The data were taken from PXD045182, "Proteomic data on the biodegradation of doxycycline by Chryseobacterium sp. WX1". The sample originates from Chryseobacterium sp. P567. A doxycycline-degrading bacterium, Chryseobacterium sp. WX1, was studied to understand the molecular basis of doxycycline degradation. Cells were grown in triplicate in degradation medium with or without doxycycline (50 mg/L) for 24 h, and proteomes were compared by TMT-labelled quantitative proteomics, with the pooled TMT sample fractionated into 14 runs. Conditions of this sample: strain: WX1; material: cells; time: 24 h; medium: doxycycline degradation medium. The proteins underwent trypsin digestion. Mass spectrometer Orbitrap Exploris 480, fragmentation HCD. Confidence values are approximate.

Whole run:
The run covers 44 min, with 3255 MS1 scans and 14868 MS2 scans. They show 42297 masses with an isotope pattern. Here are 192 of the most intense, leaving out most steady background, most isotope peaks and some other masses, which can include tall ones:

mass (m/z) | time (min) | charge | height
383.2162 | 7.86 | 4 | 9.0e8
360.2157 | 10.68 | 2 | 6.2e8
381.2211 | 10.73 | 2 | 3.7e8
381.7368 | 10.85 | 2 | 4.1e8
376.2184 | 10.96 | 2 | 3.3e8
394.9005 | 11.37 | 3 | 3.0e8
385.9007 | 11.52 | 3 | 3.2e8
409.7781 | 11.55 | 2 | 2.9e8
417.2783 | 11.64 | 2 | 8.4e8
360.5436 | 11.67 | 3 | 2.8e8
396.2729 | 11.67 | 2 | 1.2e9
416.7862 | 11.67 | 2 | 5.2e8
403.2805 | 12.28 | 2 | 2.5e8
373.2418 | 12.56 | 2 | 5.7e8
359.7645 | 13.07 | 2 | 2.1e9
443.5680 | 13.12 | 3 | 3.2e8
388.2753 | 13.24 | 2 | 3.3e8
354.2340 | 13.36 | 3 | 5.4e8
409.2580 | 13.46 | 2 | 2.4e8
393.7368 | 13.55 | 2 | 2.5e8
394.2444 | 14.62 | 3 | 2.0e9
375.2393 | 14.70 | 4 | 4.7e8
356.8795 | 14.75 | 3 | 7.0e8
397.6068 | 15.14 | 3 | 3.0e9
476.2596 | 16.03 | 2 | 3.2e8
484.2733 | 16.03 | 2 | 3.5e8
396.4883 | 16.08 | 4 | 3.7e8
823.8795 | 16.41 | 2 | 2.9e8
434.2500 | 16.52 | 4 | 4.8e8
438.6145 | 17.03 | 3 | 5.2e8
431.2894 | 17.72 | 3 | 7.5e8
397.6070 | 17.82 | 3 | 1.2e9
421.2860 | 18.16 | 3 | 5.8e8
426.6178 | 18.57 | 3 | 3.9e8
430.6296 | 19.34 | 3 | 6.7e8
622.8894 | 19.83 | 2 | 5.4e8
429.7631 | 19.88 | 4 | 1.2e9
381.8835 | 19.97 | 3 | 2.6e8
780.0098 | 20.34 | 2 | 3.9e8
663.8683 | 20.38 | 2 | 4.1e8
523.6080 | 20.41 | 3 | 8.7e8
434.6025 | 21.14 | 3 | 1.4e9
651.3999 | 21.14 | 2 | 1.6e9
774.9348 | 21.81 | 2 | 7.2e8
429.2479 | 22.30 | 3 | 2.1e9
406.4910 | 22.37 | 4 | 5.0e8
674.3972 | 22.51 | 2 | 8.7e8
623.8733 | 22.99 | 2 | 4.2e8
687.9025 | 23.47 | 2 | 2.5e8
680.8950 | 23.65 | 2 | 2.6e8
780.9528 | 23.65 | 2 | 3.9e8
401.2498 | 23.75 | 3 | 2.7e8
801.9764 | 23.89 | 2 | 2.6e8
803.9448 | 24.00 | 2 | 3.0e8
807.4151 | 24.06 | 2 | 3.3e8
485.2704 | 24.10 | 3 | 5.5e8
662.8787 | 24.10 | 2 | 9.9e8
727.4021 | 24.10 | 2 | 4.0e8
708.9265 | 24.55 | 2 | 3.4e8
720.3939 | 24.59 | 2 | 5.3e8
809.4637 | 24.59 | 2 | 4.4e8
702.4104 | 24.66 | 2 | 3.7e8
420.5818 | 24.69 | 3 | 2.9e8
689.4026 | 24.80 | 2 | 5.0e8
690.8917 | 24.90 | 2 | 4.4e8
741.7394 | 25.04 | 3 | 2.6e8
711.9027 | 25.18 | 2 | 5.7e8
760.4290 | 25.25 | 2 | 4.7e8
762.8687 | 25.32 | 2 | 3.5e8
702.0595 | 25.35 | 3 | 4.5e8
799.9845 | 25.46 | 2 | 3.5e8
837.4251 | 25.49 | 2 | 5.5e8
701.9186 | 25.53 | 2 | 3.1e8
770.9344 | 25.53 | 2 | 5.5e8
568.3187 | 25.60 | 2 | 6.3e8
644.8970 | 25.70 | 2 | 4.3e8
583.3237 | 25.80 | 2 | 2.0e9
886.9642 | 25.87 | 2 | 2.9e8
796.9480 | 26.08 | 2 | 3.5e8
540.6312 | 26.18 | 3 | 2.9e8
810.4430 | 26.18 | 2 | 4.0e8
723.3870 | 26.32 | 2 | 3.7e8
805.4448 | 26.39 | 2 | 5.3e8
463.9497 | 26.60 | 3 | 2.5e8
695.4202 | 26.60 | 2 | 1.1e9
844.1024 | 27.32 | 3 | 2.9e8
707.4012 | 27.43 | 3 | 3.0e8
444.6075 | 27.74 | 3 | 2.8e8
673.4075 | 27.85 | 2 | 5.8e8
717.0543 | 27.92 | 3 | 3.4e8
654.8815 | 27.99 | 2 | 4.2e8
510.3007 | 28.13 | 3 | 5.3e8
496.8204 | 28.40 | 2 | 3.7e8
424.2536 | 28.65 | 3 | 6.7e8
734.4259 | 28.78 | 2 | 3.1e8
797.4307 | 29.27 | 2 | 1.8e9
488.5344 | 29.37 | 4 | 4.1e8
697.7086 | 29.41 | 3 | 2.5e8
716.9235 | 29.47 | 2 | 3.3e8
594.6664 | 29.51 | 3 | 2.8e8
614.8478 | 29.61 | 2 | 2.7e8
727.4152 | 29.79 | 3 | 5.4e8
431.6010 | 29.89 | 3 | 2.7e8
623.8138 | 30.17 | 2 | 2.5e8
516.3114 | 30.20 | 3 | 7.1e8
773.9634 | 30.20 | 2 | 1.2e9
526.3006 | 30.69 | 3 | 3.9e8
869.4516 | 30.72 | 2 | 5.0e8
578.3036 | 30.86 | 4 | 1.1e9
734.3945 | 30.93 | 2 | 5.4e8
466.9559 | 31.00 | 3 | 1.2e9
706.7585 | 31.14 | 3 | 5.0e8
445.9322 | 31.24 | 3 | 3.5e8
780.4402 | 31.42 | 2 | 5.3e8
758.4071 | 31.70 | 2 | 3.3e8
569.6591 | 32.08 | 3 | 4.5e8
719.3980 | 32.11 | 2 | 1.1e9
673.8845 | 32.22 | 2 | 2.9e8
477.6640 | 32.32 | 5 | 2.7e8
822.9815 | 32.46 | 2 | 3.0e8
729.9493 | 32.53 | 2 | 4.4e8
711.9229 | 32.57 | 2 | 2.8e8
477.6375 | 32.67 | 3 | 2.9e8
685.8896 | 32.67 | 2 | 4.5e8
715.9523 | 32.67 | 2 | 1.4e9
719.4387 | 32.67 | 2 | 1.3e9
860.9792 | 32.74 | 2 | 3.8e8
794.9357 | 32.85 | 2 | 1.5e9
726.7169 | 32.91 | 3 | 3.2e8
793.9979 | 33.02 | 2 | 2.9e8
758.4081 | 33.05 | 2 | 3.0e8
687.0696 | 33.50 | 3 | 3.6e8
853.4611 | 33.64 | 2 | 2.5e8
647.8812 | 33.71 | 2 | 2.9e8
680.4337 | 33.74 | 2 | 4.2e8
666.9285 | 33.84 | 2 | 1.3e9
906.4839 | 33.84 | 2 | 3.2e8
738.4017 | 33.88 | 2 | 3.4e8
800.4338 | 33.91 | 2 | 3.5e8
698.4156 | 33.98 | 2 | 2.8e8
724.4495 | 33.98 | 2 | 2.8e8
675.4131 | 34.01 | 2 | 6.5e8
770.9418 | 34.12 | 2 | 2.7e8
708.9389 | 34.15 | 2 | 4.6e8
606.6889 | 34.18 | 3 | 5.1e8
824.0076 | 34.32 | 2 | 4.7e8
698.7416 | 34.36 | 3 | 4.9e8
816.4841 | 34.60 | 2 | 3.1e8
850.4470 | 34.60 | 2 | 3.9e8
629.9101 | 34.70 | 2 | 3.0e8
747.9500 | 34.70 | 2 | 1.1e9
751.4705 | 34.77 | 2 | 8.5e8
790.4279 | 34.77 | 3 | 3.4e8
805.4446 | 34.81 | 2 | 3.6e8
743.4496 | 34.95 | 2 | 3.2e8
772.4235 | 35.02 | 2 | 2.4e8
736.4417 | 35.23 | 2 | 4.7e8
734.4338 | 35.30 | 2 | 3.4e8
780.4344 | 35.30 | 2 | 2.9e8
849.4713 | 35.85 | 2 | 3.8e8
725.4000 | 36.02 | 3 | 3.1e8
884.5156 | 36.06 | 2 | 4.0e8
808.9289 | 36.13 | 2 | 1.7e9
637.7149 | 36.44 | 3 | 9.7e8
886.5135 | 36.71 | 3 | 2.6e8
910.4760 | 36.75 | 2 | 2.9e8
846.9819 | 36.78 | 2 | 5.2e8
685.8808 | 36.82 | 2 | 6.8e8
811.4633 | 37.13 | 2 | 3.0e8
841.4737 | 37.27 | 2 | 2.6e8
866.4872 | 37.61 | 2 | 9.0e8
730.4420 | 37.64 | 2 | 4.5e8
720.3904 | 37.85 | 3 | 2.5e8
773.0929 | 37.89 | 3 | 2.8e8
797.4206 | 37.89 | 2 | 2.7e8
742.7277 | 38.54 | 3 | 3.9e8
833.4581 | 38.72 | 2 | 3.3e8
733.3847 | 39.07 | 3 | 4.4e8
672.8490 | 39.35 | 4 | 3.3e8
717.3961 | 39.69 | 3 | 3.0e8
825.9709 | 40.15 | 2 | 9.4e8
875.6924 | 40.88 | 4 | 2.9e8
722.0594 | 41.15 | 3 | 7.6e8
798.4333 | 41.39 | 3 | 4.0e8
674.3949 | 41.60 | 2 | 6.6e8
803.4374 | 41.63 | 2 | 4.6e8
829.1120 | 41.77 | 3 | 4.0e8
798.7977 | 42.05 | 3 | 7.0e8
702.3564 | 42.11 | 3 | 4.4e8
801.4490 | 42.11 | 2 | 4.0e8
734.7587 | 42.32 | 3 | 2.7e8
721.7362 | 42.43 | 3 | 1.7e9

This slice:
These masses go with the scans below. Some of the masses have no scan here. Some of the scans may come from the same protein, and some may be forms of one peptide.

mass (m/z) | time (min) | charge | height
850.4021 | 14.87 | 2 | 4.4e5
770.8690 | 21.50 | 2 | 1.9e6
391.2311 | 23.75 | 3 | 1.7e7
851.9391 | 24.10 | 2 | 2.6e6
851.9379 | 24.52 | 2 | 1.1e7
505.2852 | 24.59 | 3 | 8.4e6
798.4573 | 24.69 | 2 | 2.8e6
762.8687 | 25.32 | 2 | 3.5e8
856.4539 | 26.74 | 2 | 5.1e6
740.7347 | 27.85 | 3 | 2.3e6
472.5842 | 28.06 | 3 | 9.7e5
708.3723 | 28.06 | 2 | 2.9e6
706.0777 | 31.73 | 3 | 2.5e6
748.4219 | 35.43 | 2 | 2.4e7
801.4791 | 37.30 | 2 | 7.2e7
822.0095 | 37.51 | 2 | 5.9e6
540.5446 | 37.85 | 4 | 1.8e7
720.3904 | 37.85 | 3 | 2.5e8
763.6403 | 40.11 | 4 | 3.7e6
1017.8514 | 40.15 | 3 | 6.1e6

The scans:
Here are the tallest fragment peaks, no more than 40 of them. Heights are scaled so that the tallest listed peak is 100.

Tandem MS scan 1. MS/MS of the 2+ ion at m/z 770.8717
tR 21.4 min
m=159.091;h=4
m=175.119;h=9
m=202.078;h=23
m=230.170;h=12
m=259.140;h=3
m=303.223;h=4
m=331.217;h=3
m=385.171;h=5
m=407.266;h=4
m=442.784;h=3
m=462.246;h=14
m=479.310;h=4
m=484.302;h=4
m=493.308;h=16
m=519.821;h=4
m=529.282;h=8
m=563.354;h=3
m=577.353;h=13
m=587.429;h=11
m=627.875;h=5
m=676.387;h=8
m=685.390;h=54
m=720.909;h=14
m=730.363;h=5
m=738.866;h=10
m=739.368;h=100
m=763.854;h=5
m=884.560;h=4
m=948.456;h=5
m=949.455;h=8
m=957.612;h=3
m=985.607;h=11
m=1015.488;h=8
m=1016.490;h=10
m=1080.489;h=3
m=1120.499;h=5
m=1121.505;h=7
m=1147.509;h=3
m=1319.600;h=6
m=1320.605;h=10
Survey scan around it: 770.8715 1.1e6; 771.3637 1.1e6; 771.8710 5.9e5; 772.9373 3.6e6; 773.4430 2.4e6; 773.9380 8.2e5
Peaks accounted for: 159.091 W immonium, 175.119 y1, 230.170 intact tag, 259.140 y2-17, 303.223 a1, 331.217 b1, 462.246 y3, 529.282 b3-64, 738.866 precursor-64^2, 948.456 y8, 1015.488 b8-64, 1016.490 b8-64 13C
Possible sequences: {"[TMT6plex]-TM[Oxidation]DASNVDWTR": "very likely"}
Protein: Uroporphyrinogen-III synthase (EU348_17745, A0A411DUC1, Chryseobacterium indologenes)

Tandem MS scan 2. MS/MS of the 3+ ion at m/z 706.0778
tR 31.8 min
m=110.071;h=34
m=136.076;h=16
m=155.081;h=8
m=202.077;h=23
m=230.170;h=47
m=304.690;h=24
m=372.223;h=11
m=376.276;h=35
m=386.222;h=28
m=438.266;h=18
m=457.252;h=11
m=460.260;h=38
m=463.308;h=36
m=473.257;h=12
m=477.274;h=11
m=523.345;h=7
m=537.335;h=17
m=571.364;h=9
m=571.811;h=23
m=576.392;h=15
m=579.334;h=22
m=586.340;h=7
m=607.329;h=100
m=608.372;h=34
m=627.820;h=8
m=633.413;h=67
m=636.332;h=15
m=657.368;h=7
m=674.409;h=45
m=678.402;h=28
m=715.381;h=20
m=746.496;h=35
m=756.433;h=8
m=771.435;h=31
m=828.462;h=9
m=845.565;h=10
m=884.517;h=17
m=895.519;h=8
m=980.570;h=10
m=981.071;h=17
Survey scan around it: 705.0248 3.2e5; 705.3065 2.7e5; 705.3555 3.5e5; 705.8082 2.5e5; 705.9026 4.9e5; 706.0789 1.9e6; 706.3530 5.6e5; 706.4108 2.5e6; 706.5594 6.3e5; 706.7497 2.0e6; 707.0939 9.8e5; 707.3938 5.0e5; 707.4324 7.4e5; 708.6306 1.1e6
Peaks accounted for: 110.071 H immonium, 136.076 Y immonium, 230.170 intact tag, 304.690 b4^2, 376.276 y1, 386.222 b5^2, 438.266 b2, 463.308 y2, 477.274 b7-18^2, 537.335 b3, 571.811 b9^2, 576.392 y3, 608.372 b4, 627.820 b10-17^2, 633.413 y4, 636.332 b10^2, 746.496 y5, 771.435 b5, 845.565 y6, 884.517 b6
Possible sequences: {"[TMT6plex]-AHVAYISNGEVIGLSK[TMT6plex]": "near certain"}
Protein: GTP cyclohydrolase 1 (folE, A0A0N0IVD2, Chryseobacterium indologenes)

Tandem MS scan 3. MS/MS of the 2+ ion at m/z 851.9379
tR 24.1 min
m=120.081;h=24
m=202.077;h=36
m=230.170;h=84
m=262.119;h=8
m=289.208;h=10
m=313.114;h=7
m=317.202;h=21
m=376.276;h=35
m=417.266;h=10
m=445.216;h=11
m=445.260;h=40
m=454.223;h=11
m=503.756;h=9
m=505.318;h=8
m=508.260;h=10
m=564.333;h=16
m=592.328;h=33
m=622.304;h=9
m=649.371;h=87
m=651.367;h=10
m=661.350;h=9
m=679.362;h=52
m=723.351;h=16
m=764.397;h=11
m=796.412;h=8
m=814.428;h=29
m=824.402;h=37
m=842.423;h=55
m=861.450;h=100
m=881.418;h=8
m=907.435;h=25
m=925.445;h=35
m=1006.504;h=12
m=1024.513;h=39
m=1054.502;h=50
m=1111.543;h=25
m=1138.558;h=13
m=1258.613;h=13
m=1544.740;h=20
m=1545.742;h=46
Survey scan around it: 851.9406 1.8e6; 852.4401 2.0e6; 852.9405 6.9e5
Peaks accounted for: 120.081 F immonium, 230.170 intact tag, 289.208 a1, 317.202 b1, 376.276 y1, 417.266 a2, 445.260 b2, 503.756 y7-18^2, 505.318 y2, 564.333 a3, 592.328 b3, 649.371 y4, 651.367 a4, 661.350 b4-18, 679.362 b4, 764.397 y5, 814.428 a5, 842.423 b5, 861.450 y6, 1006.504 y7-18, 1024.513 y7, 1054.502 b7, 1258.613 y9
Possible sequences: {"[TMT6plex]-SQFSYPN[Deamidated]GSEK[TMT6plex]": "near certain"}
Protein: DUF4013 domain-containing protein (EU348_11955, A0A411DNA4, Chryseobacterium indologenes)

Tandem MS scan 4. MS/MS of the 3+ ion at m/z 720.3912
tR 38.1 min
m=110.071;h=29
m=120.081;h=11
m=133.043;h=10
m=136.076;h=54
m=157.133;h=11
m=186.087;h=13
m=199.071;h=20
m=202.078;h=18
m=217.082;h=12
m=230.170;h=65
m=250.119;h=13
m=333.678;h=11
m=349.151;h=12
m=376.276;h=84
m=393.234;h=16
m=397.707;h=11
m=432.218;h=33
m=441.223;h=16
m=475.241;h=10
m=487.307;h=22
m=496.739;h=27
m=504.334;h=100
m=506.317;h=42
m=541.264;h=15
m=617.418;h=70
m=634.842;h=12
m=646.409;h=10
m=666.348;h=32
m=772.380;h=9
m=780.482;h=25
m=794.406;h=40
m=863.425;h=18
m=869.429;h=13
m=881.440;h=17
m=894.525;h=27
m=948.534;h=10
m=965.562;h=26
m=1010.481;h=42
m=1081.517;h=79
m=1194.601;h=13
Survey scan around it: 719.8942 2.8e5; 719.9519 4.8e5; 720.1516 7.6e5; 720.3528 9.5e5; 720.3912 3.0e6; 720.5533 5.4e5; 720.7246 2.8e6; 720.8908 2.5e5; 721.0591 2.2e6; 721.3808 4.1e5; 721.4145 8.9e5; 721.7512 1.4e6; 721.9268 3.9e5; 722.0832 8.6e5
Peaks accounted for: 133.043 C(cam) immonium, 136.076 Y immonium, 186.087 AN internal, 199.071 SE-18 internal, 217.082 SE internal, 230.170 intact tag, 349.151 ANY internal, 376.276 y1, 393.234 b1, 487.307 y2-17, 504.334 y2, 506.317 b2, 617.418 y3, 666.348 b3, 780.482 y4, 794.406 b4, 863.425 b5-18, 881.440 b5, 894.525 y5, 948.534 y6-17, 965.562 y6, 1010.481 b6, 1081.517 b7, 1194.601 b8
Possible sequences: {"[TMT6plex]-YIC[Carbamidomethyl]QSEAIANYLQK[TMT6plex]": "near certain"}
Protein: Uroporphyrinogen-III synthase (EU348_17745, A0A411DUC1, Chryseobacterium indologenes)

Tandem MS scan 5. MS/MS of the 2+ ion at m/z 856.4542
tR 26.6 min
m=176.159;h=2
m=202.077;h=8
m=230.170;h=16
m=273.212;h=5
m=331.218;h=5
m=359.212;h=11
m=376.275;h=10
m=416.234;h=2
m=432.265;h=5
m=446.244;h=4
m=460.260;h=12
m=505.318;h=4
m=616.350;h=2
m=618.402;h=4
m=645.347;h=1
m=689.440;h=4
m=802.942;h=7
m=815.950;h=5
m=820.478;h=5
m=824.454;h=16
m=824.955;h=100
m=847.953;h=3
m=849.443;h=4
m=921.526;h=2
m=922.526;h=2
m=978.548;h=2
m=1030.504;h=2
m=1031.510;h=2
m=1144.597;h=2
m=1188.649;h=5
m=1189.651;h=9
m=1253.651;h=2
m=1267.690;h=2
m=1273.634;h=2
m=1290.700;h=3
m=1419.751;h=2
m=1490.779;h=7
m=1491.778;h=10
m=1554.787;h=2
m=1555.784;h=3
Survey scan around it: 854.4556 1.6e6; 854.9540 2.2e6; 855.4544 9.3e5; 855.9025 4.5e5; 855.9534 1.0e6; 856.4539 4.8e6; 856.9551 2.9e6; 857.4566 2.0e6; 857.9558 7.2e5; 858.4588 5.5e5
Peaks accounted for: 230.170 intact tag, 331.218 a1, 359.212 b1, 376.275 y1, 432.265 a2, 460.260 b2, 505.318 y2, 618.402 y3, 689.440 y4, 820.478 y5, 824.454 precursor-64^2, 921.526 y6, 922.526 y6 13C, 1030.504 b8-64, 1188.649 y9-64
Possible sequences: {"[TMT6plex]-ETPSM[Oxidation]TMALEK[TMT6plex]": "near certain"}
Protein: Uroporphyrinogen-III synthase (EU348_17745, A0A411DUC1, Chryseobacterium indologenes)

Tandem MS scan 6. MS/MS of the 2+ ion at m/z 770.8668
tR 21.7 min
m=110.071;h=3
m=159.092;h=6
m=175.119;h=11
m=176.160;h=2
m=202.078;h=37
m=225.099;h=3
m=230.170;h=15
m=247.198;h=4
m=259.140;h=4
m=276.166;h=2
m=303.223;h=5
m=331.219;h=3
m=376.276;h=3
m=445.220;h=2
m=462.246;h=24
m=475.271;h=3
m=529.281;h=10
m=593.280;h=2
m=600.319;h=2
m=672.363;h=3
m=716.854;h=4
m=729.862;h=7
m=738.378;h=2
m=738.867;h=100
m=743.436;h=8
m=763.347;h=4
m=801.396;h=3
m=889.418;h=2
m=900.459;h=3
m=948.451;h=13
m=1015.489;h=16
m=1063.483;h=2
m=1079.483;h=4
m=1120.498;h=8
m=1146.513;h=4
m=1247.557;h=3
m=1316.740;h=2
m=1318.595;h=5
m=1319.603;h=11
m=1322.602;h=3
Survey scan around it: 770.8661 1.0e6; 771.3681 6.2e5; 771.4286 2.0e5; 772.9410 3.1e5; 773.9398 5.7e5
Same precursor as scan 1 and at about the same time. The peaks in common include scan 1's b1, y1, y3 and y8.
Peaks accounted for: 159.092 W immonium, 175.119 y1, 230.170 intact tag, 259.140 y2-17, 276.166 y2, 303.223 a1, 331.219 b1, 445.220 y3-17, 462.246 y3, 529.281 b3-64, 593.280 b3, 600.319 b4-64, 738.867 precursor-64^2, 801.396 b6-64, 900.459 b7-64, 948.451 y8, 1015.489 b8-64, 1063.483 y9, 1079.483 b8, 1146.513 y10-64, 1247.557 b9-18
Possible sequences: {"[TMT6plex]-TM[Oxidation]DASNVDWTR": "near certain"}
Protein: Uroporphyrinogen-III synthase (EU348_17745, A0A411DUC1, Chryseobacterium indologenes)

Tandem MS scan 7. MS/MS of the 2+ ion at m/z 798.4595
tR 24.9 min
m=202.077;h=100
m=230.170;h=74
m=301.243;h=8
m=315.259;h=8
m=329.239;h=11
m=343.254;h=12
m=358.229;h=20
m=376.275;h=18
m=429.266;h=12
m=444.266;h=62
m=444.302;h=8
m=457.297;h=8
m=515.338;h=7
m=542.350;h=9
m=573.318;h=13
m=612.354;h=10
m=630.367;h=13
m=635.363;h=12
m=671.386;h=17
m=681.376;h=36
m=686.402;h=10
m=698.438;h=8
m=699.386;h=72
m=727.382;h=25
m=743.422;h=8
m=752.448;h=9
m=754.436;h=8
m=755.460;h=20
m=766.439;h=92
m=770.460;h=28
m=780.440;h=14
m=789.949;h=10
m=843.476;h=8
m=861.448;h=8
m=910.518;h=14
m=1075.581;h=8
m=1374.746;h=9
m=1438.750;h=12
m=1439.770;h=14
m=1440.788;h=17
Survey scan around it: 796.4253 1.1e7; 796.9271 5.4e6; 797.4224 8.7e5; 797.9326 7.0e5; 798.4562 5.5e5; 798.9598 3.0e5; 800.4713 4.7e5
Peaks accounted for: 230.170 intact tag, 358.229 b2, 376.275 y1, 573.318 b4, 686.402 b5, 743.422 b6, 754.436 y4, 789.949 precursor-17^2, 910.518 y6
Possible sequences: {"[TMT6plex]-GATNIGVTYNK[TMT6plex]": "very likely"}
Protein: Esterase family protein (EU348_10560, A0A411DMK2, Chryseobacterium indologenes)

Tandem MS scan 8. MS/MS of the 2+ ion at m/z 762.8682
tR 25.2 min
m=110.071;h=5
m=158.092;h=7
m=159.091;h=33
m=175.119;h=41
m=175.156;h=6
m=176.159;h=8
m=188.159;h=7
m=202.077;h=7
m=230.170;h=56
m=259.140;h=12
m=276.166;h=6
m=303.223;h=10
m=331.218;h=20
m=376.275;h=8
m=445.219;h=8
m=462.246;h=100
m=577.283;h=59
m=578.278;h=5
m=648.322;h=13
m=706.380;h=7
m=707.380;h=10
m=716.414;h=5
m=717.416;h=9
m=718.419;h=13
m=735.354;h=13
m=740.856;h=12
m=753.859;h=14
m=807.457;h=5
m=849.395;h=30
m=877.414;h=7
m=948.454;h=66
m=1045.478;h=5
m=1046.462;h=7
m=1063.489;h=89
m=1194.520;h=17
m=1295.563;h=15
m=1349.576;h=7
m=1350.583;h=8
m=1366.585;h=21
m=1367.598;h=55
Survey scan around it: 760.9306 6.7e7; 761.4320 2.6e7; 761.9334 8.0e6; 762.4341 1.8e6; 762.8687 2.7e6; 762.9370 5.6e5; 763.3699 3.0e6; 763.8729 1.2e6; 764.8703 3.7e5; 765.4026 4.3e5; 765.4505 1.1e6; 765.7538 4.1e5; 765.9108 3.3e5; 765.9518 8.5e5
Compared with scan 6, the neutral mass is about 16.00 Da lighter. The peaks in common include scan 6's b1, y1, y2 and y3. Shifted by that mass: that scan's b3 to 577.283, b8 to 1063.489.
Peaks accounted for: 158.092 y1-17, 159.091 W immonium, 175.119 y1, 230.170 intact tag, 259.140 y2-17, 276.166 y2, 303.223 a1, 331.218 b1, 445.219 y3-17, 462.246 y3, 577.283 b3, 648.322 b4, 735.354 b5, 753.859 precursor-18^2, 849.395 b6, 877.414 y7, 1045.478 b8-18, 1046.462 b8-17, 1063.489 b8, 1194.520 y10
Possible sequences: {"[TMT6plex]-TMDASNVDWTR": "near certain"}
Protein: Uroporphyrinogen-III synthase (EU348_17745, A0A411DUC1, Chryseobacterium indologenes)

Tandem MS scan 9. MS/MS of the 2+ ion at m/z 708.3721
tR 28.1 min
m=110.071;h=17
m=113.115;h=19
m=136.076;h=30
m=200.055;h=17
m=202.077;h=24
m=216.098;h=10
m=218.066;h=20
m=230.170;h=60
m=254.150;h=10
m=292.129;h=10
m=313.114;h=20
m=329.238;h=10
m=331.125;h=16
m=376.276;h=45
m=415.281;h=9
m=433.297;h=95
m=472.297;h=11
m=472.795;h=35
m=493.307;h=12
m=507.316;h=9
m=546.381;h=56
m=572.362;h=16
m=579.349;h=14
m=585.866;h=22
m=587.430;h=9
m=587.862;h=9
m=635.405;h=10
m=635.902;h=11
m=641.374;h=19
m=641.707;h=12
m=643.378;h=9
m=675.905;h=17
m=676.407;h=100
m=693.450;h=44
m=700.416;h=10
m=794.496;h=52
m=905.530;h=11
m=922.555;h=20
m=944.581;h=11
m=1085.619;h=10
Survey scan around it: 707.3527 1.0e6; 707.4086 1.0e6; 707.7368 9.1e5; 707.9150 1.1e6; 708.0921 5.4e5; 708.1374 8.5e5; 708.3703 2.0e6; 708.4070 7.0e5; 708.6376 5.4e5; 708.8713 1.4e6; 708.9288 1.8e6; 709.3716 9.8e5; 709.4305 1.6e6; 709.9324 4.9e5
Peaks accounted for: 136.076 Y immonium, 216.098 SQ internal, 230.170 intact tag, 292.129 QY internal, 313.114 b3-18, 331.125 b3, 376.276 y1, 433.297 y2, 546.381 y3, 693.450 y4, 794.496 y5, 905.530 y6-17, 922.555 y6, 1085.619 y7
Possible sequences: {"DSQYQTFIGK[TMT6plex]": "near certain"}
Protein: Esterase family protein (EU348_10560, A0A411DMK2, Chryseobacterium indologenes)

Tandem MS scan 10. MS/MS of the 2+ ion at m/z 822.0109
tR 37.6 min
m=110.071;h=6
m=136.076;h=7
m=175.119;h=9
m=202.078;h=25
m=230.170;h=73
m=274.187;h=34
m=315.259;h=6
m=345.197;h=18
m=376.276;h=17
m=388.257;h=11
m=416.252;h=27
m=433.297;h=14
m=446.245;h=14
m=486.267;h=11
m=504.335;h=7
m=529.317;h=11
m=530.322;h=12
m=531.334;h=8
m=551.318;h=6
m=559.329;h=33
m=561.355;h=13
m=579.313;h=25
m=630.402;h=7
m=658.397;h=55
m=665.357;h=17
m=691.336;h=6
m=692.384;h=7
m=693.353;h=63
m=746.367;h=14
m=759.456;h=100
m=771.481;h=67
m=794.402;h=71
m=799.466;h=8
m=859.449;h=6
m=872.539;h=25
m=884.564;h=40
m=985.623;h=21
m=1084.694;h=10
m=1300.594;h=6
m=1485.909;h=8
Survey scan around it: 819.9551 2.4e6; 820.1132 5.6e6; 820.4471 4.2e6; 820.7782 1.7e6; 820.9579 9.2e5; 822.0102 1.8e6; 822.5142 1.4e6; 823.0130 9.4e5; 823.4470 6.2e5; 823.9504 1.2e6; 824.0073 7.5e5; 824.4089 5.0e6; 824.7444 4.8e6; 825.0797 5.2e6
Peaks accounted for: 230.170 intact tag, 345.197 b1, 376.276 y1, 433.297 y2, 446.245 b2, 504.335 y3, 531.334 a3, 559.329 b3, 561.355 y4, 630.402 a4, 658.397 b4, 759.456 y6, 771.481 b5, 872.539 y7, 884.564 b6, 985.623 y8, 1084.694 y9
Possible sequences: {"[TMT6plex]-DTLVLLPTGAGK[TMT6plex]": "near certain"}
Protein: ATP-dependent DNA helicase RecQ (EU348_05930, A0A411DK58, Chryseobacterium indologenes)

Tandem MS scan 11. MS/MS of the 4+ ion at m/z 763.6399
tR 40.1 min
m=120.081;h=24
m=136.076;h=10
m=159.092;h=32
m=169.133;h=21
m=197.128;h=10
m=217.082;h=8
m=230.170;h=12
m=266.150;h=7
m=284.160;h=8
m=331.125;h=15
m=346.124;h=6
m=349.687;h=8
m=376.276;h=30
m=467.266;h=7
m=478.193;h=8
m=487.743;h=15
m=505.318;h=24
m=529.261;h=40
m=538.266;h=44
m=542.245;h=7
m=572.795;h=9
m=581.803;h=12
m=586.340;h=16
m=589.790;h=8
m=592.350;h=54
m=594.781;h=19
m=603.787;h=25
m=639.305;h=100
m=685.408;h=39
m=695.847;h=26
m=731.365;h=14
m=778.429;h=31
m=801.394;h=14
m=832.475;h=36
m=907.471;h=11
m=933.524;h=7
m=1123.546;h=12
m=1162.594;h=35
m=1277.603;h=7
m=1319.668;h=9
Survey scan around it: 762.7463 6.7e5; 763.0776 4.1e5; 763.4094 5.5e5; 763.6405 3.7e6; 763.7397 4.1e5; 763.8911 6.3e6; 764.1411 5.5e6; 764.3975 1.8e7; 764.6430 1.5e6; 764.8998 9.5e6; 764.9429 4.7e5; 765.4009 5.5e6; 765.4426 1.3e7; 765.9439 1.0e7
Peaks accounted for: 120.081 F immonium, 159.092 W immonium, 169.133 PV-28 internal, 197.128 PV internal, 217.082 SE internal, 230.170 intact tag, 266.150 PVS-18 internal, 284.160 PVS internal, 346.124 SEE internal, 349.687 b4^2, 376.276 y1, 487.743 b6^2, 505.318 y2, 529.261 b7-18^2, 538.266 b7^2, 542.245 PVSEE internal, 592.350 y3, 594.781 b8-18^2, 603.787 b8^2, 639.305 b9^2, 695.847 b10^2, 731.365 b11^2, 778.429 y4, 801.394 b13-18^2, 907.471 y5, 1123.546 y7, 1277.603 b9, 1319.668 y9
Possible sequences: {"[TMT6plex]-TTHEFETMALAGTLPVSEEWSEK[TMT6plex]": "near certain"}
Protein: Chorismate-utilising enzyme C-terminal domain-containing protein (EU348_03825, A0A411DJ01, Chryseobacterium indologenes)

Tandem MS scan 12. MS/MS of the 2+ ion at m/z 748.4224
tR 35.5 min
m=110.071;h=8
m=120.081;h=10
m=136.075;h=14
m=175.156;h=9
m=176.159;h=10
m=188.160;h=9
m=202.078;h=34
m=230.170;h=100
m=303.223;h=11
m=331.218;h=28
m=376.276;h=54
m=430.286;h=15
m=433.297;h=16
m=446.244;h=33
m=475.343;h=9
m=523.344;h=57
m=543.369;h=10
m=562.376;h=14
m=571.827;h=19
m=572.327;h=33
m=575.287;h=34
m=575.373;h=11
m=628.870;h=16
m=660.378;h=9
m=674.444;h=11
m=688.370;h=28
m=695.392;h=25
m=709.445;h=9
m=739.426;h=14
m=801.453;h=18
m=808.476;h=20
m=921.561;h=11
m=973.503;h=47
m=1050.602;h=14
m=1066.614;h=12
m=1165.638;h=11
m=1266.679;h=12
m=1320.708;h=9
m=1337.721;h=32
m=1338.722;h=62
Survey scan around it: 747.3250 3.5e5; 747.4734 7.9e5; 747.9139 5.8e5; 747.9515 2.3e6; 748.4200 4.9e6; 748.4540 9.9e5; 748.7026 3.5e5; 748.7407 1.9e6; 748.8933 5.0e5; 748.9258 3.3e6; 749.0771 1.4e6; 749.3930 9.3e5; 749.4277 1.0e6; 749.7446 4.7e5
Peaks accounted for: 120.081 F immonium, 230.170 intact tag, 303.223 a1, 331.218 b1, 376.276 y1, 446.244 b2, 523.344 y2, 575.287 b3, 660.378 a4, 688.370 b4, 695.392 y4, 801.453 b5, 808.476 y5, 921.561 y6, 973.503 b7, 1050.602 y7, 1165.638 y8
Possible sequences: {"[TMT6plex]-TDEILGDFK[TMT6plex]": "near certain"}
Protein: DUF4013 domain-containing protein (EU348_11955, A0A411DNA4, Chryseobacterium indologenes)

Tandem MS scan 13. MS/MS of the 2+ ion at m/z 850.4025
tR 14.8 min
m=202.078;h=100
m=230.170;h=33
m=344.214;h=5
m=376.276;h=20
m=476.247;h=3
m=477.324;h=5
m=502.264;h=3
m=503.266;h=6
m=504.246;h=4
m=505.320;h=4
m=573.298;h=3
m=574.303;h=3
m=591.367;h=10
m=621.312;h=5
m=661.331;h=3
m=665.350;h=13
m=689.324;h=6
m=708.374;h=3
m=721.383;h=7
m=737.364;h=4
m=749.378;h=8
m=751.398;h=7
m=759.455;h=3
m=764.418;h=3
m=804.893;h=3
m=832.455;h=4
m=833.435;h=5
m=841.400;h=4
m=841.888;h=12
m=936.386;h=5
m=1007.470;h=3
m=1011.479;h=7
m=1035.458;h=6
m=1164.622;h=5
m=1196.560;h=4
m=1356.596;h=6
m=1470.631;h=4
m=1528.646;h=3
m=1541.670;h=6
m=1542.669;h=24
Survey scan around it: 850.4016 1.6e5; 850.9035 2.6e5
Peaks accounted for: 230.170 intact tag, 344.214 b1, 376.276 y1, 476.247 a2, 504.246 b2, 505.320 y2, 661.331 a4, 665.350 y3, 689.324 b4, 764.418 y4, 833.435 y5-18, 841.400 precursor-18^2, 841.888 precursor-17^2, 936.386 b6, 1011.479 y6, 1035.458 b7, 1196.560 y8, 1356.596 y9
Possible sequences: {"[TMT6plex]-NC[Carbamidomethyl]GQC[Carbamidomethyl]SVC[Carbamidomethyl]EK[TMT6plex]": "near certain"}
Protein: ATP-dependent DNA helicase RecQ (EU348_05930, A0A411DK58, Chryseobacterium indologenes)

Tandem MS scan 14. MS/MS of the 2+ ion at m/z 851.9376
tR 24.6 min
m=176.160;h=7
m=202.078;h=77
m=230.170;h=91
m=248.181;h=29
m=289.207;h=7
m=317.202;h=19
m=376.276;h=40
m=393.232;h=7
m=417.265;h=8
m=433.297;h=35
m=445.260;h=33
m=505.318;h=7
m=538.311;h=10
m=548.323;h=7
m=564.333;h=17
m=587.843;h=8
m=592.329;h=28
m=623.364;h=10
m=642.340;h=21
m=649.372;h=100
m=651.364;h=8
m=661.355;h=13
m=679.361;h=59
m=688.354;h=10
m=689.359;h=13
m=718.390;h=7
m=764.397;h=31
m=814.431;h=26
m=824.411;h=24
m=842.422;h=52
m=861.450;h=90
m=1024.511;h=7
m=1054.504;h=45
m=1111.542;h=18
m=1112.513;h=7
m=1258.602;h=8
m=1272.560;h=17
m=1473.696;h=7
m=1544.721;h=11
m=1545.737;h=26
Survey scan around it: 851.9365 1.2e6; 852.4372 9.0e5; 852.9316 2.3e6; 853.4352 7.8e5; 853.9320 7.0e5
The same precursor as scan 3. Shared peaks include that scan's b5, b7, y1, y2, y4, y5, y6 and y7.
Peaks accounted for: 230.170 intact tag, 289.207 a1, 317.202 b1, 376.276 y1, 417.265 a2, 445.260 b2, 505.318 y2, 564.333 a3, 592.329 b3, 649.372 y4, 651.364 a4, 661.355 b4-18, 679.361 b4, 764.397 y5, 814.431 a5, 824.411 b5-18, 842.422 b5, 861.450 y6, 1024.511 y7, 1054.504 b7
Possible sequences: {"[TMT6plex]-SQFSYPN[Deamidated]GSEK[TMT6plex]": "near certain"}
Protein: DUF4013 domain-containing protein (EU348_11955, A0A411DNA4, Chryseobacterium indologenes)

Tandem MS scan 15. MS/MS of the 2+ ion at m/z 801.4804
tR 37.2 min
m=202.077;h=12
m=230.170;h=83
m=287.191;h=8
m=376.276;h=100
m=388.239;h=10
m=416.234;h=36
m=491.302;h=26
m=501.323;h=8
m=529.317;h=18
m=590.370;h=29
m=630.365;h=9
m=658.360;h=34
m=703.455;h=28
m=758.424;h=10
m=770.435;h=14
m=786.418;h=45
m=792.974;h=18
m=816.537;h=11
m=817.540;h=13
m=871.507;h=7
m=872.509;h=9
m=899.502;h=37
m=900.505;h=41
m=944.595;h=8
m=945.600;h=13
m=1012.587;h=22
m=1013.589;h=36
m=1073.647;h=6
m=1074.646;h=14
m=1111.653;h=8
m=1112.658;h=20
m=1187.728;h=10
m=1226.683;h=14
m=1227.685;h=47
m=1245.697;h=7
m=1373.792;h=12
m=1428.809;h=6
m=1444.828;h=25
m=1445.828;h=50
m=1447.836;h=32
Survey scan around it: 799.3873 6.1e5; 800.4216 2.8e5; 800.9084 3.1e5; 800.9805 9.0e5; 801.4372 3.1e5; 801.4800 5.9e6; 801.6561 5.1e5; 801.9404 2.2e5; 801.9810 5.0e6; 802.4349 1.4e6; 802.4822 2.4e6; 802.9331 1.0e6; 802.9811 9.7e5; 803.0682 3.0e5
Peaks accounted for: 230.170 intact tag, 287.191 b1, 376.276 y1, 388.239 a2, 416.234 b2, 491.302 y2, 501.323 a3, 529.317 b3, 590.370 y3, 630.365 a4, 658.360 b4, 703.455 y4, 758.424 a5, 786.418 b5, 816.537 y5, 871.507 a6, 899.502 b6, 900.505 b6 13C, 944.595 y6, 1012.587 b7, 1073.647 y7, 1111.653 b8, 1226.683 b9
Possible sequences: {"[TMT6plex]-GELEQIIVDK[TMT6plex]": "near certain"}
Protein: Biopolymer transporter ExbD (EU348_18875, A0A411DRX8, Chryseobacterium indologenes)

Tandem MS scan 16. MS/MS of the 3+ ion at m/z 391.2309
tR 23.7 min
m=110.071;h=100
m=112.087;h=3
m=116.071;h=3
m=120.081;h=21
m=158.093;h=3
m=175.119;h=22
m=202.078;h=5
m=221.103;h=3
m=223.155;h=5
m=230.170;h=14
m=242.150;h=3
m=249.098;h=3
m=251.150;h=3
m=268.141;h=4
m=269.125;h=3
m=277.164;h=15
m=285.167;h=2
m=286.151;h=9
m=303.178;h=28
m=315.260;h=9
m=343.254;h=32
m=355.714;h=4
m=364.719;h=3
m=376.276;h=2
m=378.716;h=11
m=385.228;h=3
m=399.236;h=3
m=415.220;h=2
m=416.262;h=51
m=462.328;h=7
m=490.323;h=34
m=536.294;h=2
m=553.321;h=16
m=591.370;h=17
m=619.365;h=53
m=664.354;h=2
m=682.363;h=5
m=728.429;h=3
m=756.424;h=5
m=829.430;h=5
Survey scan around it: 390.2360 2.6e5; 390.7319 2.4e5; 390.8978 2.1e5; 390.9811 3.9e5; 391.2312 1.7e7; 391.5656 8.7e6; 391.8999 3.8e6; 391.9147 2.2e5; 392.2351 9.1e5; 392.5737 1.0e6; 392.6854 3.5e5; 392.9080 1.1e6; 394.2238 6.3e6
Peaks accounted for: 110.071 H immonium, 112.087 R-17 immonium, 120.081 F immonium, 158.093 y1-17, 175.119 y1, 223.155 HI-28 internal, 230.170 intact tag, 242.150 IQ internal, 251.150 HI internal, 277.164 y4^2, 285.167 y2-18, 286.151 y2-17, 303.178 y2, 315.260 a1, 343.254 b1, 378.716 b4^2, 385.228 precursor-18^3, 399.236 y3-17, 415.220 y6^2, 416.262 y3, 462.328 a2, 490.323 b2, 536.294 y4-17, 553.321 y4, 591.370 a3, 619.365 b3, 664.354 y5-18, 682.363 y5, 728.429 a4, 756.424 b4, 829.430 y6
Possible sequences: {"[TMT6plex]-LFEHIQR": "near certain"}
Protein: ATP-dependent DNA helicase RecQ (EU348_05930, A0A411DK58, Chryseobacterium indologenes)

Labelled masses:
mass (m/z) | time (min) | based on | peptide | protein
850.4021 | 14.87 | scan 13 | [TMT6plex]-NC[Carbamidomethyl]GQC[Carbamidomethyl]SVC[Carbamidomethyl]EK[TMT6plex] | ATP-dependent DNA helicase RecQ (A0A411DK58)
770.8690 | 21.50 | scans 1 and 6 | [TMT6plex]-TM[Oxidation]DASNVDWTR | Uroporphyrinogen-III synthase (A0A411DUC1)
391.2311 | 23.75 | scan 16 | [TMT6plex]-LFEHIQR | ATP-dependent DNA helicase RecQ (A0A411DK58)
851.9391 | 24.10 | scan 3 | [TMT6plex]-SQFSYPN[Deamidated]GSEK[TMT6plex] | DUF4013 domain-containing protein (A0A411DNA4)
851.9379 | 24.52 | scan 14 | [TMT6plex]-SQFSYPN[Deamidated]GSEK[TMT6plex] | DUF4013 domain-containing protein (A0A411DNA4)
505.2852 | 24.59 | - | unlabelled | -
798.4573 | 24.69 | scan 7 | [TMT6plex]-GATNIGVTYNK[TMT6plex] | Esterase family protein (A0A411DMK2)
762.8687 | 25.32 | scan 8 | [TMT6plex]-TMDASNVDWTR | Uroporphyrinogen-III synthase (A0A411DUC1)
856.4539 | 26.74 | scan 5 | [TMT6plex]-ETPSM[Oxidation]TMALEK[TMT6plex] | Uroporphyrinogen-III synthase (A0A411DUC1)
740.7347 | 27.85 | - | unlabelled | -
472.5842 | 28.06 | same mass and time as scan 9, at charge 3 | DSQYQTFIGK[TMT6plex] | Esterase family protein (A0A411DMK2)
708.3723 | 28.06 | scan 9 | DSQYQTFIGK[TMT6plex] | Esterase family protein (A0A411DMK2)
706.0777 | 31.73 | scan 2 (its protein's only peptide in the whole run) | [TMT6plex]-AHVAYISNGEVIGLSK[TMT6plex] | folE (rests on one peptide)
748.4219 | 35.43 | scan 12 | [TMT6plex]-TDEILGDFK[TMT6plex] | DUF4013 domain-containing protein (A0A411DNA4)
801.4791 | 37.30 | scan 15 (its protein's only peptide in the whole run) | [TMT6plex]-GELEQIIVDK[TMT6plex] | Biopolymer transporter ExbD (A0A411DRX8) (rests on one peptide)
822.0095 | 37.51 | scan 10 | [TMT6plex]-DTLVLLPTGAGK[TMT6plex] | ATP-dependent DNA helicase RecQ (A0A411DK58)
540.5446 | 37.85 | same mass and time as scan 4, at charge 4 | [TMT6plex]-YIC[Carbamidomethyl]QSEAIANYLQK[TMT6plex] | Uroporphyrinogen-III synthase (A0A411DUC1)
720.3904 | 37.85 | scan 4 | [TMT6plex]-YIC[Carbamidomethyl]QSEAIANYLQK[TMT6plex] | Uroporphyrinogen-III synthase (A0A411DUC1)
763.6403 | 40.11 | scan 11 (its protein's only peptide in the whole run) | [TMT6plex]-TTHEFETMALAGTLPVSEEWSEK[TMT6plex] | Chorismate-utilising enzyme C-terminal domain-containing protein (A0A411DJ01) (rests on one peptide)
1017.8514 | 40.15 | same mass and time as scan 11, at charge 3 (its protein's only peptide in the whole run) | [TMT6plex]-TTHEFETMALAGTLPVSEEWSEK[TMT6plex] | Chorismate-utilising enzyme C-terminal domain-containing protein (A0A411DJ01) (rests on one peptide)

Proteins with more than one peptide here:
- Scans 1, 4, 5, 6 and 8: 3 peptides of Uroporphyrinogen-III synthase (EU348_17745, A0A411DUC1, Chryseobacterium indologenes). These scans cover residues 87-100, 146-156 and 229-239 of its 246 residues.
- Scans 3, 12 and 14: 2 peptides of DUF4013 domain-containing protein (EU348_11955, A0A411DNA4, Chryseobacterium indologenes). These scans cover residues 119-127 and 203-213 of its 320 residues.
- Scans 7 and 9: 2 peptides of Esterase family protein (EU348_10560, A0A411DMK2, Chryseobacterium indologenes). These scans cover residues 105-114 and 144-154 of its 270 residues.
- Scans 10, 13 and 16: 3 peptides of ATP-dependent DNA helicase RecQ (EU348_05930, A0A411DK58, Chryseobacterium indologenes). These scans cover residues 40-51, 519-525 and 560-569 of its 635 residues.